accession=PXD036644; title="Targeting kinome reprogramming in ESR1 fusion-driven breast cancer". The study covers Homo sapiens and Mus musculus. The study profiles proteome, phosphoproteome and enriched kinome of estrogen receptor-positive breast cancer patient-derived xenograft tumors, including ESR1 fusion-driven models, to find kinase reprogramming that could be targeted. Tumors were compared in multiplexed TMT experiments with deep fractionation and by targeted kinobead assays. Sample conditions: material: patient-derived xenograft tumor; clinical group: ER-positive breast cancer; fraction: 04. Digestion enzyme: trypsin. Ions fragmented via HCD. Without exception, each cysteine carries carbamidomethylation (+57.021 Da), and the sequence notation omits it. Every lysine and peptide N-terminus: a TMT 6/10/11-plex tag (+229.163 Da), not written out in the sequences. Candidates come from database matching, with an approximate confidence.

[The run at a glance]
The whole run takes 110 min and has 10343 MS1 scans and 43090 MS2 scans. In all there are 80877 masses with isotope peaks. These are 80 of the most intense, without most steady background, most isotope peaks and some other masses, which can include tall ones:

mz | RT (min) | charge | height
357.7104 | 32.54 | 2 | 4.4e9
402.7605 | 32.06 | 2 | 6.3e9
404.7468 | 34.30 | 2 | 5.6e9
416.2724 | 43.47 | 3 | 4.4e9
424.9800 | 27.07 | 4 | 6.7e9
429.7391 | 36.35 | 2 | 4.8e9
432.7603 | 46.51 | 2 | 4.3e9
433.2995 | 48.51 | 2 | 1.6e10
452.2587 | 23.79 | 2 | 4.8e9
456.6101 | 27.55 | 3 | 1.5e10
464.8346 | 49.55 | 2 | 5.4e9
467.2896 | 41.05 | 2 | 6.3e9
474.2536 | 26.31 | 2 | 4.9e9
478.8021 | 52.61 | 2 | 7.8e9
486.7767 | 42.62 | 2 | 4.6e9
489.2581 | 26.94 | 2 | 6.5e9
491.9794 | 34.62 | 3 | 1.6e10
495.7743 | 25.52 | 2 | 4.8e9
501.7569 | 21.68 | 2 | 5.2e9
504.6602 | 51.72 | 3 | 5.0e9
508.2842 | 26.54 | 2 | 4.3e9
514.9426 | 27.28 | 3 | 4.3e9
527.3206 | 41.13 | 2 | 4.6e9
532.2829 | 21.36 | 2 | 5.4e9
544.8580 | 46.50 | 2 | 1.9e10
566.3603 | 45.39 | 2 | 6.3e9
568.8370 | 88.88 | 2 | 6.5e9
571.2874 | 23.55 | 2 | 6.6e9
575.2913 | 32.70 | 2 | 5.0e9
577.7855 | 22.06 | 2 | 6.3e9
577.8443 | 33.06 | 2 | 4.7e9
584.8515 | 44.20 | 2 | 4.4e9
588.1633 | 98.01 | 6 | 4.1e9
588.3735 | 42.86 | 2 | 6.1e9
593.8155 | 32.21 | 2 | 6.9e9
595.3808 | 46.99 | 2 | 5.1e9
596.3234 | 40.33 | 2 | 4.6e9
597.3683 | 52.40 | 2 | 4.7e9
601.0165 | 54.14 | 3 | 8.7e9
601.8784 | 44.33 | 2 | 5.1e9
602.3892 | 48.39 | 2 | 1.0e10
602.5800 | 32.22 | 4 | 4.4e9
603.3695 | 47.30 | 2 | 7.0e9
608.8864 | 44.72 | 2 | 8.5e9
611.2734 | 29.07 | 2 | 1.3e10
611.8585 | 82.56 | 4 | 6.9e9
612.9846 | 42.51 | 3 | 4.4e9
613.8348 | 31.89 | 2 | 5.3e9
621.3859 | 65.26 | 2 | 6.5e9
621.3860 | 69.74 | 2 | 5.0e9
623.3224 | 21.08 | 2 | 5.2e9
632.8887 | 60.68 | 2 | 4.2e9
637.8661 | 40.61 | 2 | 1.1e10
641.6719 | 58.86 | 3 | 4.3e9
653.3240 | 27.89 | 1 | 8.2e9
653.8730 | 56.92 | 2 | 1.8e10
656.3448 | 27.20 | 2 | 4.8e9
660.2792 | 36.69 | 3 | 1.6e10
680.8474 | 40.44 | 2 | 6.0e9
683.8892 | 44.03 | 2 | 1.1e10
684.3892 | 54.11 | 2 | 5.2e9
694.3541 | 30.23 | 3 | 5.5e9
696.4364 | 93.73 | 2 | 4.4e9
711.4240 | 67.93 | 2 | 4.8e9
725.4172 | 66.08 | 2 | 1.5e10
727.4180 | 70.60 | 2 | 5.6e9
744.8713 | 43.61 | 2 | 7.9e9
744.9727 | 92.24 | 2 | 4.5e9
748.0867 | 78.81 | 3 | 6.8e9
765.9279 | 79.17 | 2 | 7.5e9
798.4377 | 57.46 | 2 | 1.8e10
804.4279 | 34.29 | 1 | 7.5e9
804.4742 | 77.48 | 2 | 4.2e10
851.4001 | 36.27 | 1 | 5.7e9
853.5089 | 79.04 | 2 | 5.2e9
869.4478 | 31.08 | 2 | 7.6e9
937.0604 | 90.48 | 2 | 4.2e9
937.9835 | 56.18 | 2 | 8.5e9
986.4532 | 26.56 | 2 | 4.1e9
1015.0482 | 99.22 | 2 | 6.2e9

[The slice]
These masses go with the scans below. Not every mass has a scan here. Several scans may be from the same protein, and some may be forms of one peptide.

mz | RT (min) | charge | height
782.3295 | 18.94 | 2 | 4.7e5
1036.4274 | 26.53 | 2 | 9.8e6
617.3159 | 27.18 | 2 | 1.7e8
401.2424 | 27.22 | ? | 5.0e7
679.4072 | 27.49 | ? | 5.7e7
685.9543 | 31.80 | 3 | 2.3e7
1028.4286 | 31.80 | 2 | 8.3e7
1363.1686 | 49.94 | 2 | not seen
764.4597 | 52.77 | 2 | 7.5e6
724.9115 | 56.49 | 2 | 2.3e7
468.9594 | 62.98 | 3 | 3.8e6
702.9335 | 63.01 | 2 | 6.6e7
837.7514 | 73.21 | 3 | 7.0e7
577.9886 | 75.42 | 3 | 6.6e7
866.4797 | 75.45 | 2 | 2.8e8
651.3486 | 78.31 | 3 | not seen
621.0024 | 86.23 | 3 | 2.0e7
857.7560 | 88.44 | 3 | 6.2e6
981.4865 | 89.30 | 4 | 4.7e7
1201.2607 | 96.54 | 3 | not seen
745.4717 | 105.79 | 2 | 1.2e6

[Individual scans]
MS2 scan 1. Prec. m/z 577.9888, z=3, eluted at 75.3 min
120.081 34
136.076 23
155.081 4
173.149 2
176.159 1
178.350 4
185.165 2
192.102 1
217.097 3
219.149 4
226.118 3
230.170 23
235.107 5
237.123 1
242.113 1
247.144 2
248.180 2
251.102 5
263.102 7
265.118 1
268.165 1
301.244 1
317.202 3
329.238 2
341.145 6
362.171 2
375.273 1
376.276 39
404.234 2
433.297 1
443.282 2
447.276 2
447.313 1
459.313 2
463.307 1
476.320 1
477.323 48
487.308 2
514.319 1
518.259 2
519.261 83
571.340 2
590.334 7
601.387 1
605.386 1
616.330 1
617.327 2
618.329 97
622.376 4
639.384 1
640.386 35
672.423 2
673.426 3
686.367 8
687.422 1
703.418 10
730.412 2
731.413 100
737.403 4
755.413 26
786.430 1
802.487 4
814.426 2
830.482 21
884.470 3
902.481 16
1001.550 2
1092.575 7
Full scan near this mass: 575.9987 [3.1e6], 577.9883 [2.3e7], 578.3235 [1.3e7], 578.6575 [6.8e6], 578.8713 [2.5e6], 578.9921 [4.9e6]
What it could be:
1. SSDVLVFDYTK 0.99
Identified fragments:
y1	376.276
y2	477.323
y3	640.386
y4	755.413
y5	902.481
y6	1001.550
b1	317.202
b2	404.234
b3	519.261
b4	618.329
b5	731.413
b6	830.482
b8	1092.575
y2-H2O	459.313
y3-H2O	622.376
y4-H2O	737.403
y5-H2O	884.470
a4	590.334
a5	703.418
a6	802.487
int(VF-CO)	219.149
int(FD-CO)	235.107
int(YT-CO)	237.123
int(VF)	247.144
int(FD)	263.102
int(YT)	265.118
int(VFD)	362.171
imm. F	120.081
imm. Y	136.076
intact tag	230.170

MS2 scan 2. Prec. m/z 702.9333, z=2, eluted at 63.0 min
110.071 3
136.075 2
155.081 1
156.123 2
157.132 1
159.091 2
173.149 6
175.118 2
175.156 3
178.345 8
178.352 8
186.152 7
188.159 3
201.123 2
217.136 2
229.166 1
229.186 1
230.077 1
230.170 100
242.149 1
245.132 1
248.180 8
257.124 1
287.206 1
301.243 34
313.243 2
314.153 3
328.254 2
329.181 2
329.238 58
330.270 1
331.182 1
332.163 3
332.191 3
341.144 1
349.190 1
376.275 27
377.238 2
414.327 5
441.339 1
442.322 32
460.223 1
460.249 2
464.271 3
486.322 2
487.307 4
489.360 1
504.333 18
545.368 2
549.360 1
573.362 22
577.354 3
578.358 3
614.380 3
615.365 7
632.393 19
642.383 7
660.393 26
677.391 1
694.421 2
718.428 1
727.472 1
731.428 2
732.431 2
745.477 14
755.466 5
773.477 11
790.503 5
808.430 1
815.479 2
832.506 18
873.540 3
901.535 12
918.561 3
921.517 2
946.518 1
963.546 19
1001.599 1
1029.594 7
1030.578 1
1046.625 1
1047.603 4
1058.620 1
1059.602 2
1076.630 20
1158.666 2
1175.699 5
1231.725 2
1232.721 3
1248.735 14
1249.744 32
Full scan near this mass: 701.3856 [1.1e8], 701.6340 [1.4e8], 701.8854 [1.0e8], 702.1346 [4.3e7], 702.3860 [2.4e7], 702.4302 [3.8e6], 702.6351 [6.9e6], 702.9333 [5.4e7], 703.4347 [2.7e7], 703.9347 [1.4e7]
What it could be:
1. VIMSLQQK 0.99
Identified fragments:
y1	376.275
y2	504.333
y3	632.393
y4	745.477
y5	832.506
y6	963.546
y7	1076.630
b1	329.238
b2	442.322
b3	573.362
b4	660.393
b5	773.477
b6	901.535
b7	1029.594
y2-H2O	486.322
y2-NH3	487.307
y3-H2O	614.380
y3-NH3	615.365
y5-NH3	815.479
y6-NH3	946.518
y7-H2O	1058.620
y7-NH3	1059.602
b4-H2O	642.383
b5-H2O	755.466
a1	301.243
a2	414.327
a3	545.368
a6	873.540
a7	1001.599
parent-NH3^2+	694.421
int(SL)	201.123
int(IM-CO)	217.136
int(LQ)	242.149
int(IM)	245.132
int(QQ)	257.124
int(IMS-H2O)	314.153
int(SLQ)	329.181
int(IMS)	332.163
int(MSLQ)	460.223
intact tag	230.170

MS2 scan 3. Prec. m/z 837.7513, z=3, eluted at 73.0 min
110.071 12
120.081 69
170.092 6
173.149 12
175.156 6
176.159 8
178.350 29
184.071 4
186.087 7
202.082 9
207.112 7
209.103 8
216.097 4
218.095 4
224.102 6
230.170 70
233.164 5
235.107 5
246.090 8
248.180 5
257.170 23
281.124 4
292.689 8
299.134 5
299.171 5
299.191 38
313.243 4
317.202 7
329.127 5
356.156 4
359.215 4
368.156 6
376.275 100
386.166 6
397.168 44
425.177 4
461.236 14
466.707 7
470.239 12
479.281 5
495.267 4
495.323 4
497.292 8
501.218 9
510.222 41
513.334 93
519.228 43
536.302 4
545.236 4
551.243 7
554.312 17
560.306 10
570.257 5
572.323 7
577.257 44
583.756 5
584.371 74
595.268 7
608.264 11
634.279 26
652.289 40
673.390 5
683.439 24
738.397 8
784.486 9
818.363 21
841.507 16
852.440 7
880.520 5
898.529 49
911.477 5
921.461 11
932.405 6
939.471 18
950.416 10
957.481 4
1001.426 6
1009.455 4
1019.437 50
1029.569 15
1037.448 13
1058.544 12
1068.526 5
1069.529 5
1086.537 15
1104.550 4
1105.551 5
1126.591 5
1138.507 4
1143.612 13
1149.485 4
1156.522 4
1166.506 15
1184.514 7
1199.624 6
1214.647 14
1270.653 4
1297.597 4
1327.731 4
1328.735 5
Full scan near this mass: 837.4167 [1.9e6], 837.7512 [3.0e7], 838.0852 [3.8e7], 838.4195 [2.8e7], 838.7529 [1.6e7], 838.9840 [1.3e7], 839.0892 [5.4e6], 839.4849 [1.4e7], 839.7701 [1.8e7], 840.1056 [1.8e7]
What it could be:
1. S(+79.97)PTGPSNSFLANMGGTVAHK 0.99
Identified fragments:
y1	376.275
y2	513.334
y2^2+	257.170
y3	584.371
y3^2+	292.689
y4	683.439
y5	784.486
y6	841.507
y7	898.529
y8	1029.569
y9	1143.612
y10	1214.647
y11	1327.731
b1	397.168
b3	595.268
b4	652.289
b7	950.416
b8	1037.448
b9	1184.514
b10	1297.597
y2-H2O	495.323
y7-H2O	880.520
y9-NH3	1126.591
b3-H3PO4	497.292
b3-H2O	577.257
b4-H3PO4	554.312
b4-H2O	634.279
b6-H3PO4	738.397
b6-H2O	818.363
b7-H3PO4	852.440
b7-H2O	932.405
b8-H3PO4	939.471
b8-H2O	1019.437
b9-H3PO4	1086.537
b9-H2O	1166.506
b10-H3PO4	1199.624
b11-H3PO4	1270.653
a8	1009.455
a9	1156.522
int(SN-H2O)	184.071
int(AN)	186.087
int(SN)	202.082
int(SF-CO)	207.112
int(AH)	209.103
int(GGT)	216.097
int(NM-CO)	218.095
int(SF)	235.107
int(NM)	246.090
int(PSN-H2O)	281.124
int(PSN)	299.134
int(LAN)	299.171
int(GPSN)	356.156
int(PSNS)	386.166
imm. H	110.071
imm. F	120.081
intact tag	230.170
y11 13C	1328.735

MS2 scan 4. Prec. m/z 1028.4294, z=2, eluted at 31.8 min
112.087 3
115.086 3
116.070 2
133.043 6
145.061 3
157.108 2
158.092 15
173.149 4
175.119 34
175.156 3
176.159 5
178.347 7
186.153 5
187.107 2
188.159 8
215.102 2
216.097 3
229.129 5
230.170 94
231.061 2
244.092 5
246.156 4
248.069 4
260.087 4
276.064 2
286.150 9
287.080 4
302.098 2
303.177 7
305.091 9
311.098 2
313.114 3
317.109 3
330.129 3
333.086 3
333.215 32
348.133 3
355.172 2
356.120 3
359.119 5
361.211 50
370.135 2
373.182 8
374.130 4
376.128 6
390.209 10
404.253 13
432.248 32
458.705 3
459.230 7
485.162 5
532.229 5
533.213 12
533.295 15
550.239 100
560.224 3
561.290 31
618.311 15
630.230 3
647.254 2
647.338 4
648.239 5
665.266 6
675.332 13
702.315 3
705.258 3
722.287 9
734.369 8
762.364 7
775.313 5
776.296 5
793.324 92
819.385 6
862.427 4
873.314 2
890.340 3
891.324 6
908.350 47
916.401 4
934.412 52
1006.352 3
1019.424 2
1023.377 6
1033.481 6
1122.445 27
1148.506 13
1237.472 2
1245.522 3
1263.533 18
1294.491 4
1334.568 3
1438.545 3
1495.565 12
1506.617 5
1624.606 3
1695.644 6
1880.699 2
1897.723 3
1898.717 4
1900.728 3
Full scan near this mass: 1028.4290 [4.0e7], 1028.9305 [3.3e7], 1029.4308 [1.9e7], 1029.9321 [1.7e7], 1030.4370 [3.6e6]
What it could be:
1. MAEGGSGDVDDAGDCSGAR 0.99
Identified fragments:
y1	175.119
y2	246.156
y3	303.177
y4	390.209
y5	550.239
y6	665.266
y7	722.287
y8	793.324
y9	908.350
y10	1023.377
y11	1122.445
y12	1237.472
y13	1294.491
y15	1438.545
y16	1495.565
y17	1624.606
y18	1695.644
b1	361.211
b2	432.248
b3	561.290
b4	618.311
b5	675.332
b6	762.364
b7	819.385
b8	934.412
b9	1033.481
b10	1148.506
b11	1263.533
b12	1334.568
b14	1506.617
y1-H2O	157.108
y1-NH3	158.092
y2-NH3	229.129
y3-NH3	286.150
y4-NH3	373.182
y5-H2O	532.229
y5-NH3	533.213
y6-H2O	647.254
y6-NH3	648.239
y7-NH3	705.258
y8-H2O	775.313
y8-NH3	776.296
y9-H2O	890.340
y9-NH3	891.324
y10-NH3	1006.352
b8-H2O	916.401
b11-H2O	1245.522
a1	333.215
a2	404.253
a3	533.295
a5	647.338
a6	734.369
parent-H2O^2+	1019.424
int(GS)	145.061
int(DV-CO)	187.107
int(DV)	215.102
int(SGA)	216.097
int(DD)	231.061
int(EGG)	244.092
int(CS)	248.069
int(SGD)	260.087
int(DC)	276.064
int(CSG-H2O)	287.080
int(DDA)	302.098
int(CSG)	305.091
int(GSGD)	317.109
int(DVD)	330.129
int(GDC)	333.086
int(DDAG)	359.119
int(CSGA)	376.128
imm. R-NH3	112.087
imm. C(cam)	133.043
intact tag	230.170

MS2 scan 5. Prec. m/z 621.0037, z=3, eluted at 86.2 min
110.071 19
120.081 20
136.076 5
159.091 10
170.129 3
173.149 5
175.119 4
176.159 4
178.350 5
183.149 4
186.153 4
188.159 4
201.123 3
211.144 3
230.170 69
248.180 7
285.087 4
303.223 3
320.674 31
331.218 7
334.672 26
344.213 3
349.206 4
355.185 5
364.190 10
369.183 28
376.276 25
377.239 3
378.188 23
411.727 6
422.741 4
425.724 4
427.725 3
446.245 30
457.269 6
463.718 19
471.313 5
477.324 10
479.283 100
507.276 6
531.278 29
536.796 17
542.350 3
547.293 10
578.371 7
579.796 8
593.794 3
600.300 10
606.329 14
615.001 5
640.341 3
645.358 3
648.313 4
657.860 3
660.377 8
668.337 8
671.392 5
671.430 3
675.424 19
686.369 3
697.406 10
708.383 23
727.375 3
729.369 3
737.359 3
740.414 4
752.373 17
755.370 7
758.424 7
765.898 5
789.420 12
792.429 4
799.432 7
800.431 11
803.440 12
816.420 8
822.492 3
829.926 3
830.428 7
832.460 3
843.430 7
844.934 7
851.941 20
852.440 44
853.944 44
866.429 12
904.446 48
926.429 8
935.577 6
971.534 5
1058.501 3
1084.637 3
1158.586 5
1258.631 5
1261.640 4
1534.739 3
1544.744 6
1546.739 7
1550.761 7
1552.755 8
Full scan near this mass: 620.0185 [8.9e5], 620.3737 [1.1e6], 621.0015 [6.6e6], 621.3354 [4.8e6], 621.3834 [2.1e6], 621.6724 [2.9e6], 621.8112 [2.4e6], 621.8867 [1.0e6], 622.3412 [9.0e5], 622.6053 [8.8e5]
What it could be:
1. TDTLEDLFPTTK with a sodium ion in place of a proton (+21.982 Da); the site is not settled 0.90
Identified fragments:
y1	376.276
y2	477.324
y3	578.371
y4	675.424
y5	822.492
y6	935.577
y7^2+	536.796
y9^2+	657.860
y10^2+	708.383
y11^2+	765.898
b1	331.218
b2	446.245
b3	547.293
b4	660.377
b5	789.420
b6	926.429
a1	303.223
parent-H2O^3+	615.001
imm. F	120.081
intact tag	230.170

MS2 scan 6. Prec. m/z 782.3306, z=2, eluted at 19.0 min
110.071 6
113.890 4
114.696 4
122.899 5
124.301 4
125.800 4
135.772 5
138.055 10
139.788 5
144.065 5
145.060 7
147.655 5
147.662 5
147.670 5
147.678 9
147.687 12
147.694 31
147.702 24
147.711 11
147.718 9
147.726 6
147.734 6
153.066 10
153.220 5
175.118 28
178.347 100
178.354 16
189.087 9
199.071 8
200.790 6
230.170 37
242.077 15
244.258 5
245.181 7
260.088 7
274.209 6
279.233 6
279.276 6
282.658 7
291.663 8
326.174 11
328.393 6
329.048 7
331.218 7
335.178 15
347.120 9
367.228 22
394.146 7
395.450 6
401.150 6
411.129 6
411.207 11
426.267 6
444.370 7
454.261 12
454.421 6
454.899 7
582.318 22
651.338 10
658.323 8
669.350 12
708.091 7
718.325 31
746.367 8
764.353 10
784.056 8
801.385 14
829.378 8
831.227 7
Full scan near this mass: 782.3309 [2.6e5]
What it could be: unidentified

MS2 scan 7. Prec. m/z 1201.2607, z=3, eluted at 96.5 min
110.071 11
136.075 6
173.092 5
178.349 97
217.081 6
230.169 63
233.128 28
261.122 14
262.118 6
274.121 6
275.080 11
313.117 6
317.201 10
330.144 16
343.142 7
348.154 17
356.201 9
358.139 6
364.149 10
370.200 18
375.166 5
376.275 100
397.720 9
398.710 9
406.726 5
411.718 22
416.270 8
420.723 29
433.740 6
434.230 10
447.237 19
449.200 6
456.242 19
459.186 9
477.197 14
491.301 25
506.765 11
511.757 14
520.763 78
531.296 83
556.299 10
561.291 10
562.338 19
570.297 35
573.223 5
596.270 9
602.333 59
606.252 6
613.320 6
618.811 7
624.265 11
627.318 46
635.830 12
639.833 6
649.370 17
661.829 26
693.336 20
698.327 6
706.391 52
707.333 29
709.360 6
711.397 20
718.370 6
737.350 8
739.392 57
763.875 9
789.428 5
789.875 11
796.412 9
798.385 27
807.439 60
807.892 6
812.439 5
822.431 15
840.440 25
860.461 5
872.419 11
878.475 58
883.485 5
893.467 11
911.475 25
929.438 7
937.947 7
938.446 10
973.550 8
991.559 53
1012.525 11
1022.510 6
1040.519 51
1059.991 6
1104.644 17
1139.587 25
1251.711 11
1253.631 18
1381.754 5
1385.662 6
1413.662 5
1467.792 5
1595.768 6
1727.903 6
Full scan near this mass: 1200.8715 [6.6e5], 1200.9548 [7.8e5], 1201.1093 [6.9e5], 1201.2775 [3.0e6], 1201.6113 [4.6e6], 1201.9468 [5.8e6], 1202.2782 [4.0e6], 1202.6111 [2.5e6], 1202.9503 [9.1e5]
What it could be:
1. SVDAHTAEVNCLSFNPYSEFILATGSADK 0.99
Identified fragments:
y1	376.275
y2	491.301
y3	562.338
y4	649.370
y5	706.391
y6	807.439
y7	878.475
y8	991.559
y9	1104.644
y10	1251.711
y12	1467.792
y14	1727.903
b1	317.201
b2	416.270
b3	531.296
b4	602.333
b5	739.392
b5^2+	370.200
b6	840.440
b6^2+	420.723
b7	911.475
b7^2+	456.242
b8	1040.519
b8^2+	520.763
b9	1139.587
b9^2+	570.297
b10	1253.631
b10^2+	627.318
b11	1413.662
b11^2+	707.333
b12^2+	763.875
b15^2+	937.947
y6-H2O	789.428
y7-H2O	860.461
y8-H2O	973.550
b6-H2O	822.431
b6-H2O^2+	411.718
b7-H2O	893.467
b7-H2O^2+	447.237
b8-H2O	1022.510
b8-H2O^2+	511.757
b9-H2O^2+	561.291
b10-NH3^2+	618.811
b11-H2O^2+	698.327
b13-H2O	1595.768
b13-H2O^2+	798.385
b14-NH3^2+	872.419
b15-NH3^2+	929.438
a5	711.397
a6	812.439
a7	883.485
a8	1012.525
a11	1385.662
int(TA)	173.092
int(SE)	217.081
int(PY-CO)	233.128
int(PY)	261.122
int(FN)	262.118
int(CL)	274.121
int(NC)	275.080
int(PYS-H2O)	330.144
int(PYS)	348.154
int(SEF)	364.149
int(NPY)	375.166
int(PYSE)	477.197
int(PYSEF)	624.265
int(PYSEFI)	737.350
imm. H	110.071
imm. Y	136.075
intact tag	230.169
b15^2+ 13C	938.446

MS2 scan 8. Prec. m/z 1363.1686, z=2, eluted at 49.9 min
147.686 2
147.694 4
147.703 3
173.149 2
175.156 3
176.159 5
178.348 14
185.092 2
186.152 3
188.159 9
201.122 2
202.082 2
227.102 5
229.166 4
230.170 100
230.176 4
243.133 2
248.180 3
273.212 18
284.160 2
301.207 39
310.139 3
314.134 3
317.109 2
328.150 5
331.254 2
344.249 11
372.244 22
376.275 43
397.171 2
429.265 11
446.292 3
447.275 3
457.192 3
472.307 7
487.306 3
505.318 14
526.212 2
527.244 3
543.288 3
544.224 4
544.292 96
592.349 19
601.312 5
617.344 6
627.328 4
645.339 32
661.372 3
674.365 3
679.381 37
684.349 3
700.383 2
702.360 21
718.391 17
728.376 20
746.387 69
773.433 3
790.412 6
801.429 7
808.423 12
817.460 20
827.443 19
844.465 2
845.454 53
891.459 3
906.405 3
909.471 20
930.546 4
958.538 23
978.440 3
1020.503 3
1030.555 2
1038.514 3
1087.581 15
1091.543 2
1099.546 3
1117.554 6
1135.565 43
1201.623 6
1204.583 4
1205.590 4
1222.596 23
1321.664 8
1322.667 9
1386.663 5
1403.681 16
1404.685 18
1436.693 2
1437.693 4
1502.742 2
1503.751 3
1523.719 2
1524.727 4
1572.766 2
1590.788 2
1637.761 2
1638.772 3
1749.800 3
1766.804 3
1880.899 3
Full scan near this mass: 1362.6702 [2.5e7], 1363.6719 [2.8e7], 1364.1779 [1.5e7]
What it could be:
1. AAGDTTVIENSDVSPETESSEK at M+1 0.80
Identified fragments:
y1	376.275
y2	505.318
y3	592.349
y4	679.381
y5	808.423
y6	909.471
y7	1038.514
y8	1135.565
y9	1222.596
y10	1321.664
y11	1436.693
y12	1523.719
y13	1637.761
y14	1766.804
b1	301.207
b2	372.244
b3	429.265
b4	544.292
b5	645.339
b6	746.387
b7	845.454
b8	958.538
b9	1087.581
b10	1201.623
b12	1403.681
b13	1502.742
y2-H2O	487.306
y4-H2O	661.372
y5-H2O	790.412
y6-H2O	891.459
y7-H2O	1020.503
y8-H2O	1117.554
y9-H2O	1204.583
b5-H2O	627.328
b6-H2O	728.376
b7-H2O	827.443
b12-NH3	1386.663
b14-NH3	1572.766
a1	273.212
a2	344.249
a5	617.344
a6	718.391
a7	817.460
a8	930.546
int(SP)	185.092
int(TV)	201.122
int(NS)	202.082
int(PE)	227.102
int(IE)	243.133
int(VSP)	284.160
int(PET-H2O)	310.139
int(SPE)	314.134
int(NSD)	317.109
int(PET)	328.150
int(PETE)	457.192
int(PETES)	544.224
intact tag	230.170
y9-H2O 13C	1205.590
y10 13C	1322.667
b12 13C	1404.685
y11 13C	1437.693
b13 13C	1503.751
y12 13C	1524.727
y13 13C	1638.772

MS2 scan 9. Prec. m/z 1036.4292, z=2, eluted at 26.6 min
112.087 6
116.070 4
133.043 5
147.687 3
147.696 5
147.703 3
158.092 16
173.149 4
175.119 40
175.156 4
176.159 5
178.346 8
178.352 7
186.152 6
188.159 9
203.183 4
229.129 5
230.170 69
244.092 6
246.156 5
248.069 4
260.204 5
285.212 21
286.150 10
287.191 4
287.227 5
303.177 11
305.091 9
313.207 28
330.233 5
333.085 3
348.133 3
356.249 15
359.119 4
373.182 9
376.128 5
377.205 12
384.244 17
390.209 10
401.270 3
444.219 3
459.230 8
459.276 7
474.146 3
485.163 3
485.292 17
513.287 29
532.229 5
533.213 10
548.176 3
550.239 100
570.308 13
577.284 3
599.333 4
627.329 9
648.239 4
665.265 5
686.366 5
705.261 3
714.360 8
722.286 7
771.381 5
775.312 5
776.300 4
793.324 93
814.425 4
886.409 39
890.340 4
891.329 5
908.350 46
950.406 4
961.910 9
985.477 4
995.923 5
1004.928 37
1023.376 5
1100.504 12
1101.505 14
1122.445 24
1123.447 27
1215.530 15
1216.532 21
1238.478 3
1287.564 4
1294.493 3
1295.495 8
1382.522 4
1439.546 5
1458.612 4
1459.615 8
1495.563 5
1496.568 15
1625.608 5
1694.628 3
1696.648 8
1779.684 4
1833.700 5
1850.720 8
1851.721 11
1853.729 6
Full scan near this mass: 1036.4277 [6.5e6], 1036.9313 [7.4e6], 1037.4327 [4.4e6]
Relative to scan 4, this peptide measures about 16.00 Da heavier. The peaks in common include scan 4's y6, y7, y8, y9, y10, y11, y13 and y16. Shifted by that mass: scan 4's b1 to 377.205, b3 to 577.284, b8 to 950.406.
What it could be:
1. M(+15.99)AEGGSGDVDDAGDCSGAR 0.99
Identified fragments:
y1	175.119
y2	246.156
y3	303.177
y4	390.209
y5	550.239
y6	665.265
y7	722.286
y8	793.324
y9	908.350
y10	1023.376
y11	1122.445
y13	1294.493
y16	1495.563
b1	377.205
b3	577.284
b8	950.406
y1-NH3	158.092
y2-NH3	229.129
y3-NH3	286.150
y4-NH3	373.182
y5-H2O	532.229
y5-NH3	533.213
y6-NH3	648.239
y7-NH3	705.261
y8-H2O	775.312
y8-NH3	776.300
y9-H2O	890.340
y9-NH3	891.329
b2-CH4SO	384.244
b3-CH4SO	513.287
b4-CH4SO	570.308
b5-CH4SO	627.329
b6-CH4SO	714.360
b7-CH4SO	771.381
b8-CH4SO	886.409
b9-CH4SO	985.477
b10-CH4SO	1100.504
b11-CH4SO	1215.530
b14-CH4SO	1458.612
int(EGG)	244.092
int(CSG)	305.091
int(GDC)	333.085
int(DDAG)	359.119
int(CSGA)	376.128
imm. R-NH3	112.087
imm. C(cam)	133.043
intact tag	230.170
b10-CH4SO 13C	1101.505
y11 13C	1123.447
b11-CH4SO 13C	1216.532

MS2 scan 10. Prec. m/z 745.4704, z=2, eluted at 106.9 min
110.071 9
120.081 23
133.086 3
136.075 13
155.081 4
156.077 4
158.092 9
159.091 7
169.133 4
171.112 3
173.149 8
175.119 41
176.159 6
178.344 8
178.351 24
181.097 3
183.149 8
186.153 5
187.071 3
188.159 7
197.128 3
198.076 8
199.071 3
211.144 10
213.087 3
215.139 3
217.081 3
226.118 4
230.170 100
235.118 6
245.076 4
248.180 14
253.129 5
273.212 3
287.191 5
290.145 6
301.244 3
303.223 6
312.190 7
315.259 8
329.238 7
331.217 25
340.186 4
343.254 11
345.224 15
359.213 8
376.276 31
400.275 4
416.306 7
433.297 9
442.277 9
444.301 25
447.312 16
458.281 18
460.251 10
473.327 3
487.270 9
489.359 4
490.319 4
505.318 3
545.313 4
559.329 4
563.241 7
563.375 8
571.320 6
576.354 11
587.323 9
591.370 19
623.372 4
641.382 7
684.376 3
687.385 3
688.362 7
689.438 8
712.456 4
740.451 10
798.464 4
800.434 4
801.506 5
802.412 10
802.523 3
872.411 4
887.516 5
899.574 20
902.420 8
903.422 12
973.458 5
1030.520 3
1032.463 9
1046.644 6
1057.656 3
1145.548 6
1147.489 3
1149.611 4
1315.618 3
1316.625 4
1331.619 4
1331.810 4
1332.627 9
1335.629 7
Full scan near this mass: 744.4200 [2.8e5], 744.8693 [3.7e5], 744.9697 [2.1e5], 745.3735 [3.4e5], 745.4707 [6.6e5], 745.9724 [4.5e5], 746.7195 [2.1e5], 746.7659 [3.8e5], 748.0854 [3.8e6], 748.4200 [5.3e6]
What it could be:
1. TLFPLIEAK 0.99
Identified fragments:
y1	376.276
y2	447.312
y3	576.354
y4	689.438
y4^2+	345.224
y5	802.523
y6	899.574
y7	1046.644
b1	331.217
b2	444.301
b3	591.370
b5	801.506
y3-NH3	559.329
a1	303.223
a2	416.306
a3	563.375
imm. F	120.081
intact tag	230.170
Further peaks fit a co-eluting peptide: IDEPLEGSEDR [z=2] - y1 175.119, y2 290.145, b2 458.281, y5 563.241, b3 587.323, b4 684.376, y8 902.420

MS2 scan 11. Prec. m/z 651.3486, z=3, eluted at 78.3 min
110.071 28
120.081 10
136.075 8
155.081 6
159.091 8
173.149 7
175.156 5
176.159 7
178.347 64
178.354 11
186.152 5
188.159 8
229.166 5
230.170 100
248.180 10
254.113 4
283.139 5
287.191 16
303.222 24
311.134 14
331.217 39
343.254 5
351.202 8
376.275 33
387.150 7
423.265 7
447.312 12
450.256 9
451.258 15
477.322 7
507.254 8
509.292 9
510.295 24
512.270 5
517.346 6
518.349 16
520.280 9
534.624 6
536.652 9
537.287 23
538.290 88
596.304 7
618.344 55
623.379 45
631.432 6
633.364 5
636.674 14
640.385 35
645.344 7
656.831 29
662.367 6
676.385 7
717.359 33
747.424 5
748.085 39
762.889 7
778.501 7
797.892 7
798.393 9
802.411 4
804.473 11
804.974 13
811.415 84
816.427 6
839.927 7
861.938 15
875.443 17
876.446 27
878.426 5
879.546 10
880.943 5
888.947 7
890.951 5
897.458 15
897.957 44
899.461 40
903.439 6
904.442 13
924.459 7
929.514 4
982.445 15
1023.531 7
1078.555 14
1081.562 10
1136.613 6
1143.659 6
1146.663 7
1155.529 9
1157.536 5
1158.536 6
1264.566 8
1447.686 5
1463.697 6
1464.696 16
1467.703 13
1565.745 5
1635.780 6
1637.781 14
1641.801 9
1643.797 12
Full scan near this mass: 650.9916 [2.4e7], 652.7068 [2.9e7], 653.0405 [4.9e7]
Compared with scan 1, the neutral mass is about 220.08 Da heavier. Recurring here: that scan's y1, y2 and y3.
What it could be:
1. TPSSDVLVFDYTK plus a sodium ion in place of a proton (+21.982 Da), site not determined 0.90
Identified fragments:
y1	376.275
y2	477.322
y3	640.385
y5	924.459
y6	1023.531
y6^2+	512.270
y7	1136.613
y8^2+	618.344
y11^2+	762.889
y12^2+	811.415
b1	331.217
b5	717.359
b6	816.427
b7	929.514
y12-H2O^2+	802.411
a1	303.222
parent-H2O^3+	645.344
int(PSSD)	387.150
imm. F	120.081
imm. Y	136.075
intact tag	230.170

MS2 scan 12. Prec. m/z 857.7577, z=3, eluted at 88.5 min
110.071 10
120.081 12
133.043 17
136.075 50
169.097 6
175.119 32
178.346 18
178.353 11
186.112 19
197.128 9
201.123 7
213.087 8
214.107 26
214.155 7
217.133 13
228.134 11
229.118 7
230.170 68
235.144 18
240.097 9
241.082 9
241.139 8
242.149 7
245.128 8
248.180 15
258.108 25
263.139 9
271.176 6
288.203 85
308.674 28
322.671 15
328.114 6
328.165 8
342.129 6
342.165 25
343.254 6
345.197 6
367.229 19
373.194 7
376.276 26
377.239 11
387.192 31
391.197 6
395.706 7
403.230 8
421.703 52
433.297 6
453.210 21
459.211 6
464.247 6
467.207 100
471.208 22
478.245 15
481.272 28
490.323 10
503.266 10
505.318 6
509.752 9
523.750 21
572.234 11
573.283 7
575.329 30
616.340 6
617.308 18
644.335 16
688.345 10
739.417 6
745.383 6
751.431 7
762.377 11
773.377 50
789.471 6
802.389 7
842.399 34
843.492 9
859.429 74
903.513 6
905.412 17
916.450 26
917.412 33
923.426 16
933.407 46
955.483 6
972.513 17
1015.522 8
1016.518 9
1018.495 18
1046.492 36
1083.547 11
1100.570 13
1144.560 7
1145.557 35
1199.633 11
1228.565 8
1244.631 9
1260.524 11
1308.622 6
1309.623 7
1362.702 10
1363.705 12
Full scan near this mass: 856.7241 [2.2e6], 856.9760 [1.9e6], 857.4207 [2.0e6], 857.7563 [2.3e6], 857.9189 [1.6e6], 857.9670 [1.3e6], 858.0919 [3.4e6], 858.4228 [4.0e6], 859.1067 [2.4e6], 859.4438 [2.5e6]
What it could be:
1. HNYECLVYVQLPFM(+15.99)EDLR 0.99
Identified fragments:
y1	175.119
y2	288.203
y3	403.230
y7	923.426
b1	367.229
b2	481.272
b2^2+	241.139
b3	644.335
b3^2+	322.671
b4	773.377
b4^2+	387.192
b5	933.407
b5^2+	467.207
b6	1046.492
b6^2+	523.750
b7	1145.557
b7^2+	573.283
b8	1308.622
y2-NH3	271.176
y6-CH4SO	762.377
y7-CH4SO	859.429
y7-H2O	905.412
y7-H2O^2+	453.210
y8-CH4SO	972.513
y8-H2O	1018.495
y8-H2O^2+	509.752
y9-CH4SO	1100.570
y10-CH4SO	1199.633
y11-CH4SO	1362.702
b2-NH3	464.247
a3	616.340
a4	745.383
int(DL-CO)	201.123
int(QL-CO)	214.155
int(PF-CO)	217.133
int(VQ)	228.134
int(DL)	229.118
int(VY-CO)	235.144
int(QL)	242.149
int(PF)	245.128
int(VY)	263.139
int(YVQ)	391.197
imm. H	110.071
imm. F	120.081
imm. C(cam)	133.043
imm. Y	136.075
intact tag	230.170
b8 13C	1309.623
y11-CH4SO 13C	1363.705

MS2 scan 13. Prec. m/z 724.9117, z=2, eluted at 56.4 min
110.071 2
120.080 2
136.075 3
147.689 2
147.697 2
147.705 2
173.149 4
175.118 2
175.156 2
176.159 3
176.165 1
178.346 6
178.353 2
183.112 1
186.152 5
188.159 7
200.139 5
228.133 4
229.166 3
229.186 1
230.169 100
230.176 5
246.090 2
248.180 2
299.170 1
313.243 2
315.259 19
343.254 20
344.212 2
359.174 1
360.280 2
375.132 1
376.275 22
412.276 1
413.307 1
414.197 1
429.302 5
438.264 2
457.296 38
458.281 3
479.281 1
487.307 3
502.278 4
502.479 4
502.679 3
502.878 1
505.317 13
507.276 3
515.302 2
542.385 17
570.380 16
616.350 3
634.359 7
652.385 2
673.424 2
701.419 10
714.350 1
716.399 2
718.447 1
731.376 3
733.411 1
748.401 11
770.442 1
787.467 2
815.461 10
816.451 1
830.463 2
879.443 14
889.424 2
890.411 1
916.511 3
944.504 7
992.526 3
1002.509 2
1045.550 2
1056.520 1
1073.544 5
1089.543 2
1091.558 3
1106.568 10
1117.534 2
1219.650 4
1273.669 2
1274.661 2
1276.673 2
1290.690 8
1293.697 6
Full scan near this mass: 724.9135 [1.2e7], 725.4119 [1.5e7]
What it could be:
1. INIMNEEK 0.99
Identified fragments:
y1	376.275
y2	505.317
y3	634.359
y4	748.401
y5	879.443
y6	992.526
y7	1106.568
b1	343.254
b2	457.296
b3	570.380
b4	701.419
b5	815.461
b6	944.504
b7	1073.544
y2-H2O	487.307
y3-H2O	616.350
y4-NH3	731.376
y7-NH3	1089.543
b7-NH3	1056.520
a1	315.259
a2	429.302
a3	542.385
a4	673.424
a5	787.467
a6	916.511
a7	1045.550
parent-NH3^2+	716.399
int(NI-CO)	200.139
int(NI)	228.133
int(MN)	246.090
int(NIM)	359.174
int(MNE)	375.132
intact tag	230.169

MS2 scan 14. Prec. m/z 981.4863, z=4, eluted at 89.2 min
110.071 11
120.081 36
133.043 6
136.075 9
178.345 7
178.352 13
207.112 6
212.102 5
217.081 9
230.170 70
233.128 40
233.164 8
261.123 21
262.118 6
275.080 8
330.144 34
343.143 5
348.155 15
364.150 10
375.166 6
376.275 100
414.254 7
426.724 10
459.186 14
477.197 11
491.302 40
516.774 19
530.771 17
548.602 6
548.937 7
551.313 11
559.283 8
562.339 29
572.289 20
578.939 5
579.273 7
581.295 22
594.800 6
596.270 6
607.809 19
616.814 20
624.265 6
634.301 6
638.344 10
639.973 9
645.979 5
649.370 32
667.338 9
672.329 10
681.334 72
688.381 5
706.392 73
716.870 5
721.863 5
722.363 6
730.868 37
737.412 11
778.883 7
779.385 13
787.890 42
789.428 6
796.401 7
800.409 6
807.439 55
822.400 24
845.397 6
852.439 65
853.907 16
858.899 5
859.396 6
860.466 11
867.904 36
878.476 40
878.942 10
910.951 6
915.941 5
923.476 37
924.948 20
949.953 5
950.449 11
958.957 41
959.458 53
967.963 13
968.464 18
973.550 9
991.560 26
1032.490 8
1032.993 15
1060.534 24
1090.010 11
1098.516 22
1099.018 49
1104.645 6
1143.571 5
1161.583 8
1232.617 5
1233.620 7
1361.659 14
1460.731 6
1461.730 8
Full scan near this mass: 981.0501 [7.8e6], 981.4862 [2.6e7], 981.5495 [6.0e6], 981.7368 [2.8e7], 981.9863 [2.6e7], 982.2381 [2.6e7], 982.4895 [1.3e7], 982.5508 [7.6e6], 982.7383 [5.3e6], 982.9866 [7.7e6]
Compared with scan 7, this peptide measures about 321.16 Da heavier. Shared peaks include scan 7's y2, y3, y4, y5, y6, y7, y8 and y9. Shifted by that mass: that scan's b1 to 638.344 (b4 here), b2 to 737.412 (b5 here), b3 to 852.439 (b6 here), b4 to 923.476 (b7 here), b5 to 1060.534 (b8 here).
What it could be:
1. PSHSVDAHTAEVNCLSFNPYSEFILATGSADK 0.99
Identified fragments:
y1	376.275
y2	491.302
y3	562.339
y4	649.370
y5	706.392
y6	807.439
y7	878.476
y8	991.560
y9	1104.645
b2	414.254
b3	551.313
b4	638.344
b5	737.412
b6	852.439
b6^2+	426.724
b7	923.476
b8	1060.534
b8^2+	530.771
b9	1161.583
b9^2+	581.295
b10	1232.617
b10^2+	616.814
b11	1361.659
b11^2+	681.334
b12	1460.731
b12^2+	730.868
b13^2+	787.890
b14^2+	867.904
b14^3+	578.939
b16^2+	967.963
b18^2+	1098.516
y5-H2O	688.381
y6-H2O	789.428
y7-H2O	860.466
y8-H2O	973.550
b9-H2O	1143.571
b9-H2O^2+	572.289
b10-H2O^2+	607.809
b11-H2O^2+	672.329
b12-H2O^2+	721.863
b13-H2O^2+	778.883
b14-H2O^2+	858.899
b14-NH3^2+	859.396
b15-NH3^2+	915.941
b16-H2O^2+	958.957
b16-NH3^2+	959.458
b17-H2O^2+	1032.490
b17-NH3^2+	1032.993
b18-NH3^2+	1090.010
int(NP)	212.102
int(SE)	217.081
int(PY-CO)	233.128
int(PY)	261.123
int(FN)	262.118
int(NC)	275.080
int(PYS-H2O)	330.144
int(PYS)	348.155
int(SEF)	364.150
int(NPY)	375.166
int(PYSE)	477.197
int(PYSEF)	624.265
imm. H	110.071
imm. F	120.081
imm. C(cam)	133.043
imm. Y	136.075
intact tag	230.170
b14^3+ 13C	579.273
b12-H2O^2+ 13C	722.363
b16^2+ 13C	968.464
b18^2+ 13C	1099.018
b10 13C	1233.620
b12 13C	1461.730

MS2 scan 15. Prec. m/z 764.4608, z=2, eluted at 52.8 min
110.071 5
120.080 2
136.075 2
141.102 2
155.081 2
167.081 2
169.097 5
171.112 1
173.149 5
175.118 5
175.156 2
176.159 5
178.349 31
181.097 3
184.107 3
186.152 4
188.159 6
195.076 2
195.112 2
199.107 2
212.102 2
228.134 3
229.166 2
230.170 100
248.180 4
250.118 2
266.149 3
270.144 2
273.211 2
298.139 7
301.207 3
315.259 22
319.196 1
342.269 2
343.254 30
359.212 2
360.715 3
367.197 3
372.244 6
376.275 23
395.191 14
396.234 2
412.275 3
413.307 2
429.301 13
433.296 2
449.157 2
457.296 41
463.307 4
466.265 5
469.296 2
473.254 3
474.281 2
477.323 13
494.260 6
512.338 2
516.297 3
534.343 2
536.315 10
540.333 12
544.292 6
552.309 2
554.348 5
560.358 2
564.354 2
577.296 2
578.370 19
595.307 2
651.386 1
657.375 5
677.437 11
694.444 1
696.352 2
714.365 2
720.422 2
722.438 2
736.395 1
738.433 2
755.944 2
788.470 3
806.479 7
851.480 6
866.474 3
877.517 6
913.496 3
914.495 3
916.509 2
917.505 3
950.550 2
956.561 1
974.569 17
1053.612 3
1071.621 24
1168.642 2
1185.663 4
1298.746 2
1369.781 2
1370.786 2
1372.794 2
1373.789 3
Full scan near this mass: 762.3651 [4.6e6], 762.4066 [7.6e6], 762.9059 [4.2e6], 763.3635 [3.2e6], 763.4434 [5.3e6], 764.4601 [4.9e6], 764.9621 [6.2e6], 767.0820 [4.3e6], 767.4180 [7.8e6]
What it could be:
1. LNPPAEVTTK 0.99
Identified fragments:
y1	376.275
y2	477.323
y3	578.370
y4	677.437
y5	806.479
y6	877.517
y7	974.569
y8	1071.621
y8^2+	536.315
y9	1185.663
b1	343.254
b2	457.296
b3	554.348
b5	722.438
b6	851.480
b7	950.550
y3-H2O	560.358
y5-H2O	788.470
y7-H2O	956.561
y8-H2O	1053.612
y9-NH3	1168.642
a1	315.259
a2	429.301
a5	694.444
parent-NH3^2+	755.944
int(PA-CO)	141.102
int(PA)	169.097
int(NP-CO)	184.107
int(PP)	195.112
int(NP)	212.102
int(PPA)	266.149
int(PAE)	298.139
int(PPAE)	395.191
int(PPAEV)	494.260
int(PPAEVT)	595.307
intact tag	230.170

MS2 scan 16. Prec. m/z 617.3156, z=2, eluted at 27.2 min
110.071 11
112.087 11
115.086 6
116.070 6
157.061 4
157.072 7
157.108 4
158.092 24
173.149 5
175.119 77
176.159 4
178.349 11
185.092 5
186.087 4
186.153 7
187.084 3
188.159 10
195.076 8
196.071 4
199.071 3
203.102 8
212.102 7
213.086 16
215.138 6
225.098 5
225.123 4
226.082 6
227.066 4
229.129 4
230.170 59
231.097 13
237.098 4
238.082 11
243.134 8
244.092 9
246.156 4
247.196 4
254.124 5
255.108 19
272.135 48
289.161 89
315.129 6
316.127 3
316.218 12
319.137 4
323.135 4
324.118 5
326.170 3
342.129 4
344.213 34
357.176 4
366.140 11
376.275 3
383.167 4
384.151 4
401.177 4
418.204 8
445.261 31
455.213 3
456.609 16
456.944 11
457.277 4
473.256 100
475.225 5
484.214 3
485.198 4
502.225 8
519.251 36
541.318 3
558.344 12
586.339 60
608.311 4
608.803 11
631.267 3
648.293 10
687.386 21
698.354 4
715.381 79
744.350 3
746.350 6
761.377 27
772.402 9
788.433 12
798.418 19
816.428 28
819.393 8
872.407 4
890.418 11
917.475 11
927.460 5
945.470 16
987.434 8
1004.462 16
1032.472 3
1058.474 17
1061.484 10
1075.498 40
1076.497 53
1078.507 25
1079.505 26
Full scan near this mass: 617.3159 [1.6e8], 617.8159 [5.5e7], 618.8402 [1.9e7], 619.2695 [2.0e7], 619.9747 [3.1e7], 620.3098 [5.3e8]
What it could be:
1. NELETENR 0.99
Identified fragments:
y1	175.119
y2	289.161
y3	418.204
y4	519.251
y5	648.293
y6	761.377
y7	890.418
b1	344.213
b2	473.256
b3	586.339
b4	715.381
b5	816.428
b6	945.470
y1-H2O	157.108
y1-NH3	158.092
y2-NH3	272.135
y3-NH3	401.177
y4-NH3	502.225
y5-NH3	631.267
y6-NH3	744.350
y7-H2O	872.407
b4-NH3	698.354
b5-H2O	798.418
b6-H2O	927.460
a1	316.218
a2	445.261
a3	558.344
a4	687.386
a5	788.433
a6	917.475
parent-H2O^2+	608.311
parent-NH3^2+	608.803
int(ET-CO)	203.102
int(ET-H2O)	213.086
int(EL-CO)	215.138
int(EL-H2O)	225.123
int(EN-H2O)	226.082
int(ET)	231.097
int(EL)	243.134
int(EN)	244.092
imm. R-NH3	112.087
intact tag	230.170

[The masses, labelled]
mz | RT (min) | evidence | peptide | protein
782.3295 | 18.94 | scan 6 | unknown | -
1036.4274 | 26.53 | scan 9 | M(+15.99)AEGGSGDVDDAGDCSGAR | ARMCX3
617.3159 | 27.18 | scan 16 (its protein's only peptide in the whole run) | NELETENR | HOOK3 (rests on one peptide)
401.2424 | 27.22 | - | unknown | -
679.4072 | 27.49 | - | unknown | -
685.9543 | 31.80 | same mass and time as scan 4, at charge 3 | MAEGGSGDVDDAGDCSGAR | ARMCX3
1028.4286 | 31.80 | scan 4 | MAEGGSGDVDDAGDCSGAR | ARMCX3
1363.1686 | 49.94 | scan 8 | AAGDTTVIENSDVSPETESSEK at M+1 (uncertain) | KTN1, if the peptide is right
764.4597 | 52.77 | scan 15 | LNPPAEVTTK | XRCC5
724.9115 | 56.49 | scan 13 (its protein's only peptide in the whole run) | INIMNEEK | RBIS (rests on one peptide)
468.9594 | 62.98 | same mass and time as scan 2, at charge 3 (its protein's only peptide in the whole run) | VIMSLQQK | CAPN6 (rests on one peptide)
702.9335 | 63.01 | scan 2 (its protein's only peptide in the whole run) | VIMSLQQK | CAPN6 (rests on one peptide)
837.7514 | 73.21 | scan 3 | S(+79.97)PTGPSNSFLANMGGTVAHK | Rbm17
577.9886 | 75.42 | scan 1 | SSDVLVFDYTK | RBBP4 (or a close relative)
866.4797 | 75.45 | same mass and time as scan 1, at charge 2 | SSDVLVFDYTK | RBBP4 (or a close relative)
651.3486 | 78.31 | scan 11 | TPSSDVLVFDYTK plus a sodium ion in place of a proton (+21.982 Da), site not determined | RBBP4 (or a close relative)
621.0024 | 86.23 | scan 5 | TDTLEDLFPTTK and a sodium ion in place of a proton (+21.982 Da), position not fixed by the fragments | XRCC5
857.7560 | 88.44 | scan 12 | HNYECLVYVQLPFM(+15.99)EDLR | XRCC5
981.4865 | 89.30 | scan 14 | PSHSVDAHTAEVNCLSFNPYSEFILATGSADK | RBBP4
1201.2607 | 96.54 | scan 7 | SVDAHTAEVNCLSFNPYSEFILATGSADK | RBBP4
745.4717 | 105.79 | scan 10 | TLFPLIEAK | XRCC5

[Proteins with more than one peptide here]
- Scans 1, 7, 11 and 14: 4 peptides of Histone-binding protein RBBP4 (RBBP4, Q09028, Homo sapiens). These scans cover residues 144-156 and 265-296 of its 425 residues. 2 of the peptides could also come from a close relative.
- Scans 5, 10, 12 and 15: 4 peptides of X-ray repair cross-complementing protein 5 (XRCC5, P13010, Homo sapiens). These scans cover residues 414-431, 470-481, 516-525 and 535-543 of its 732 residues.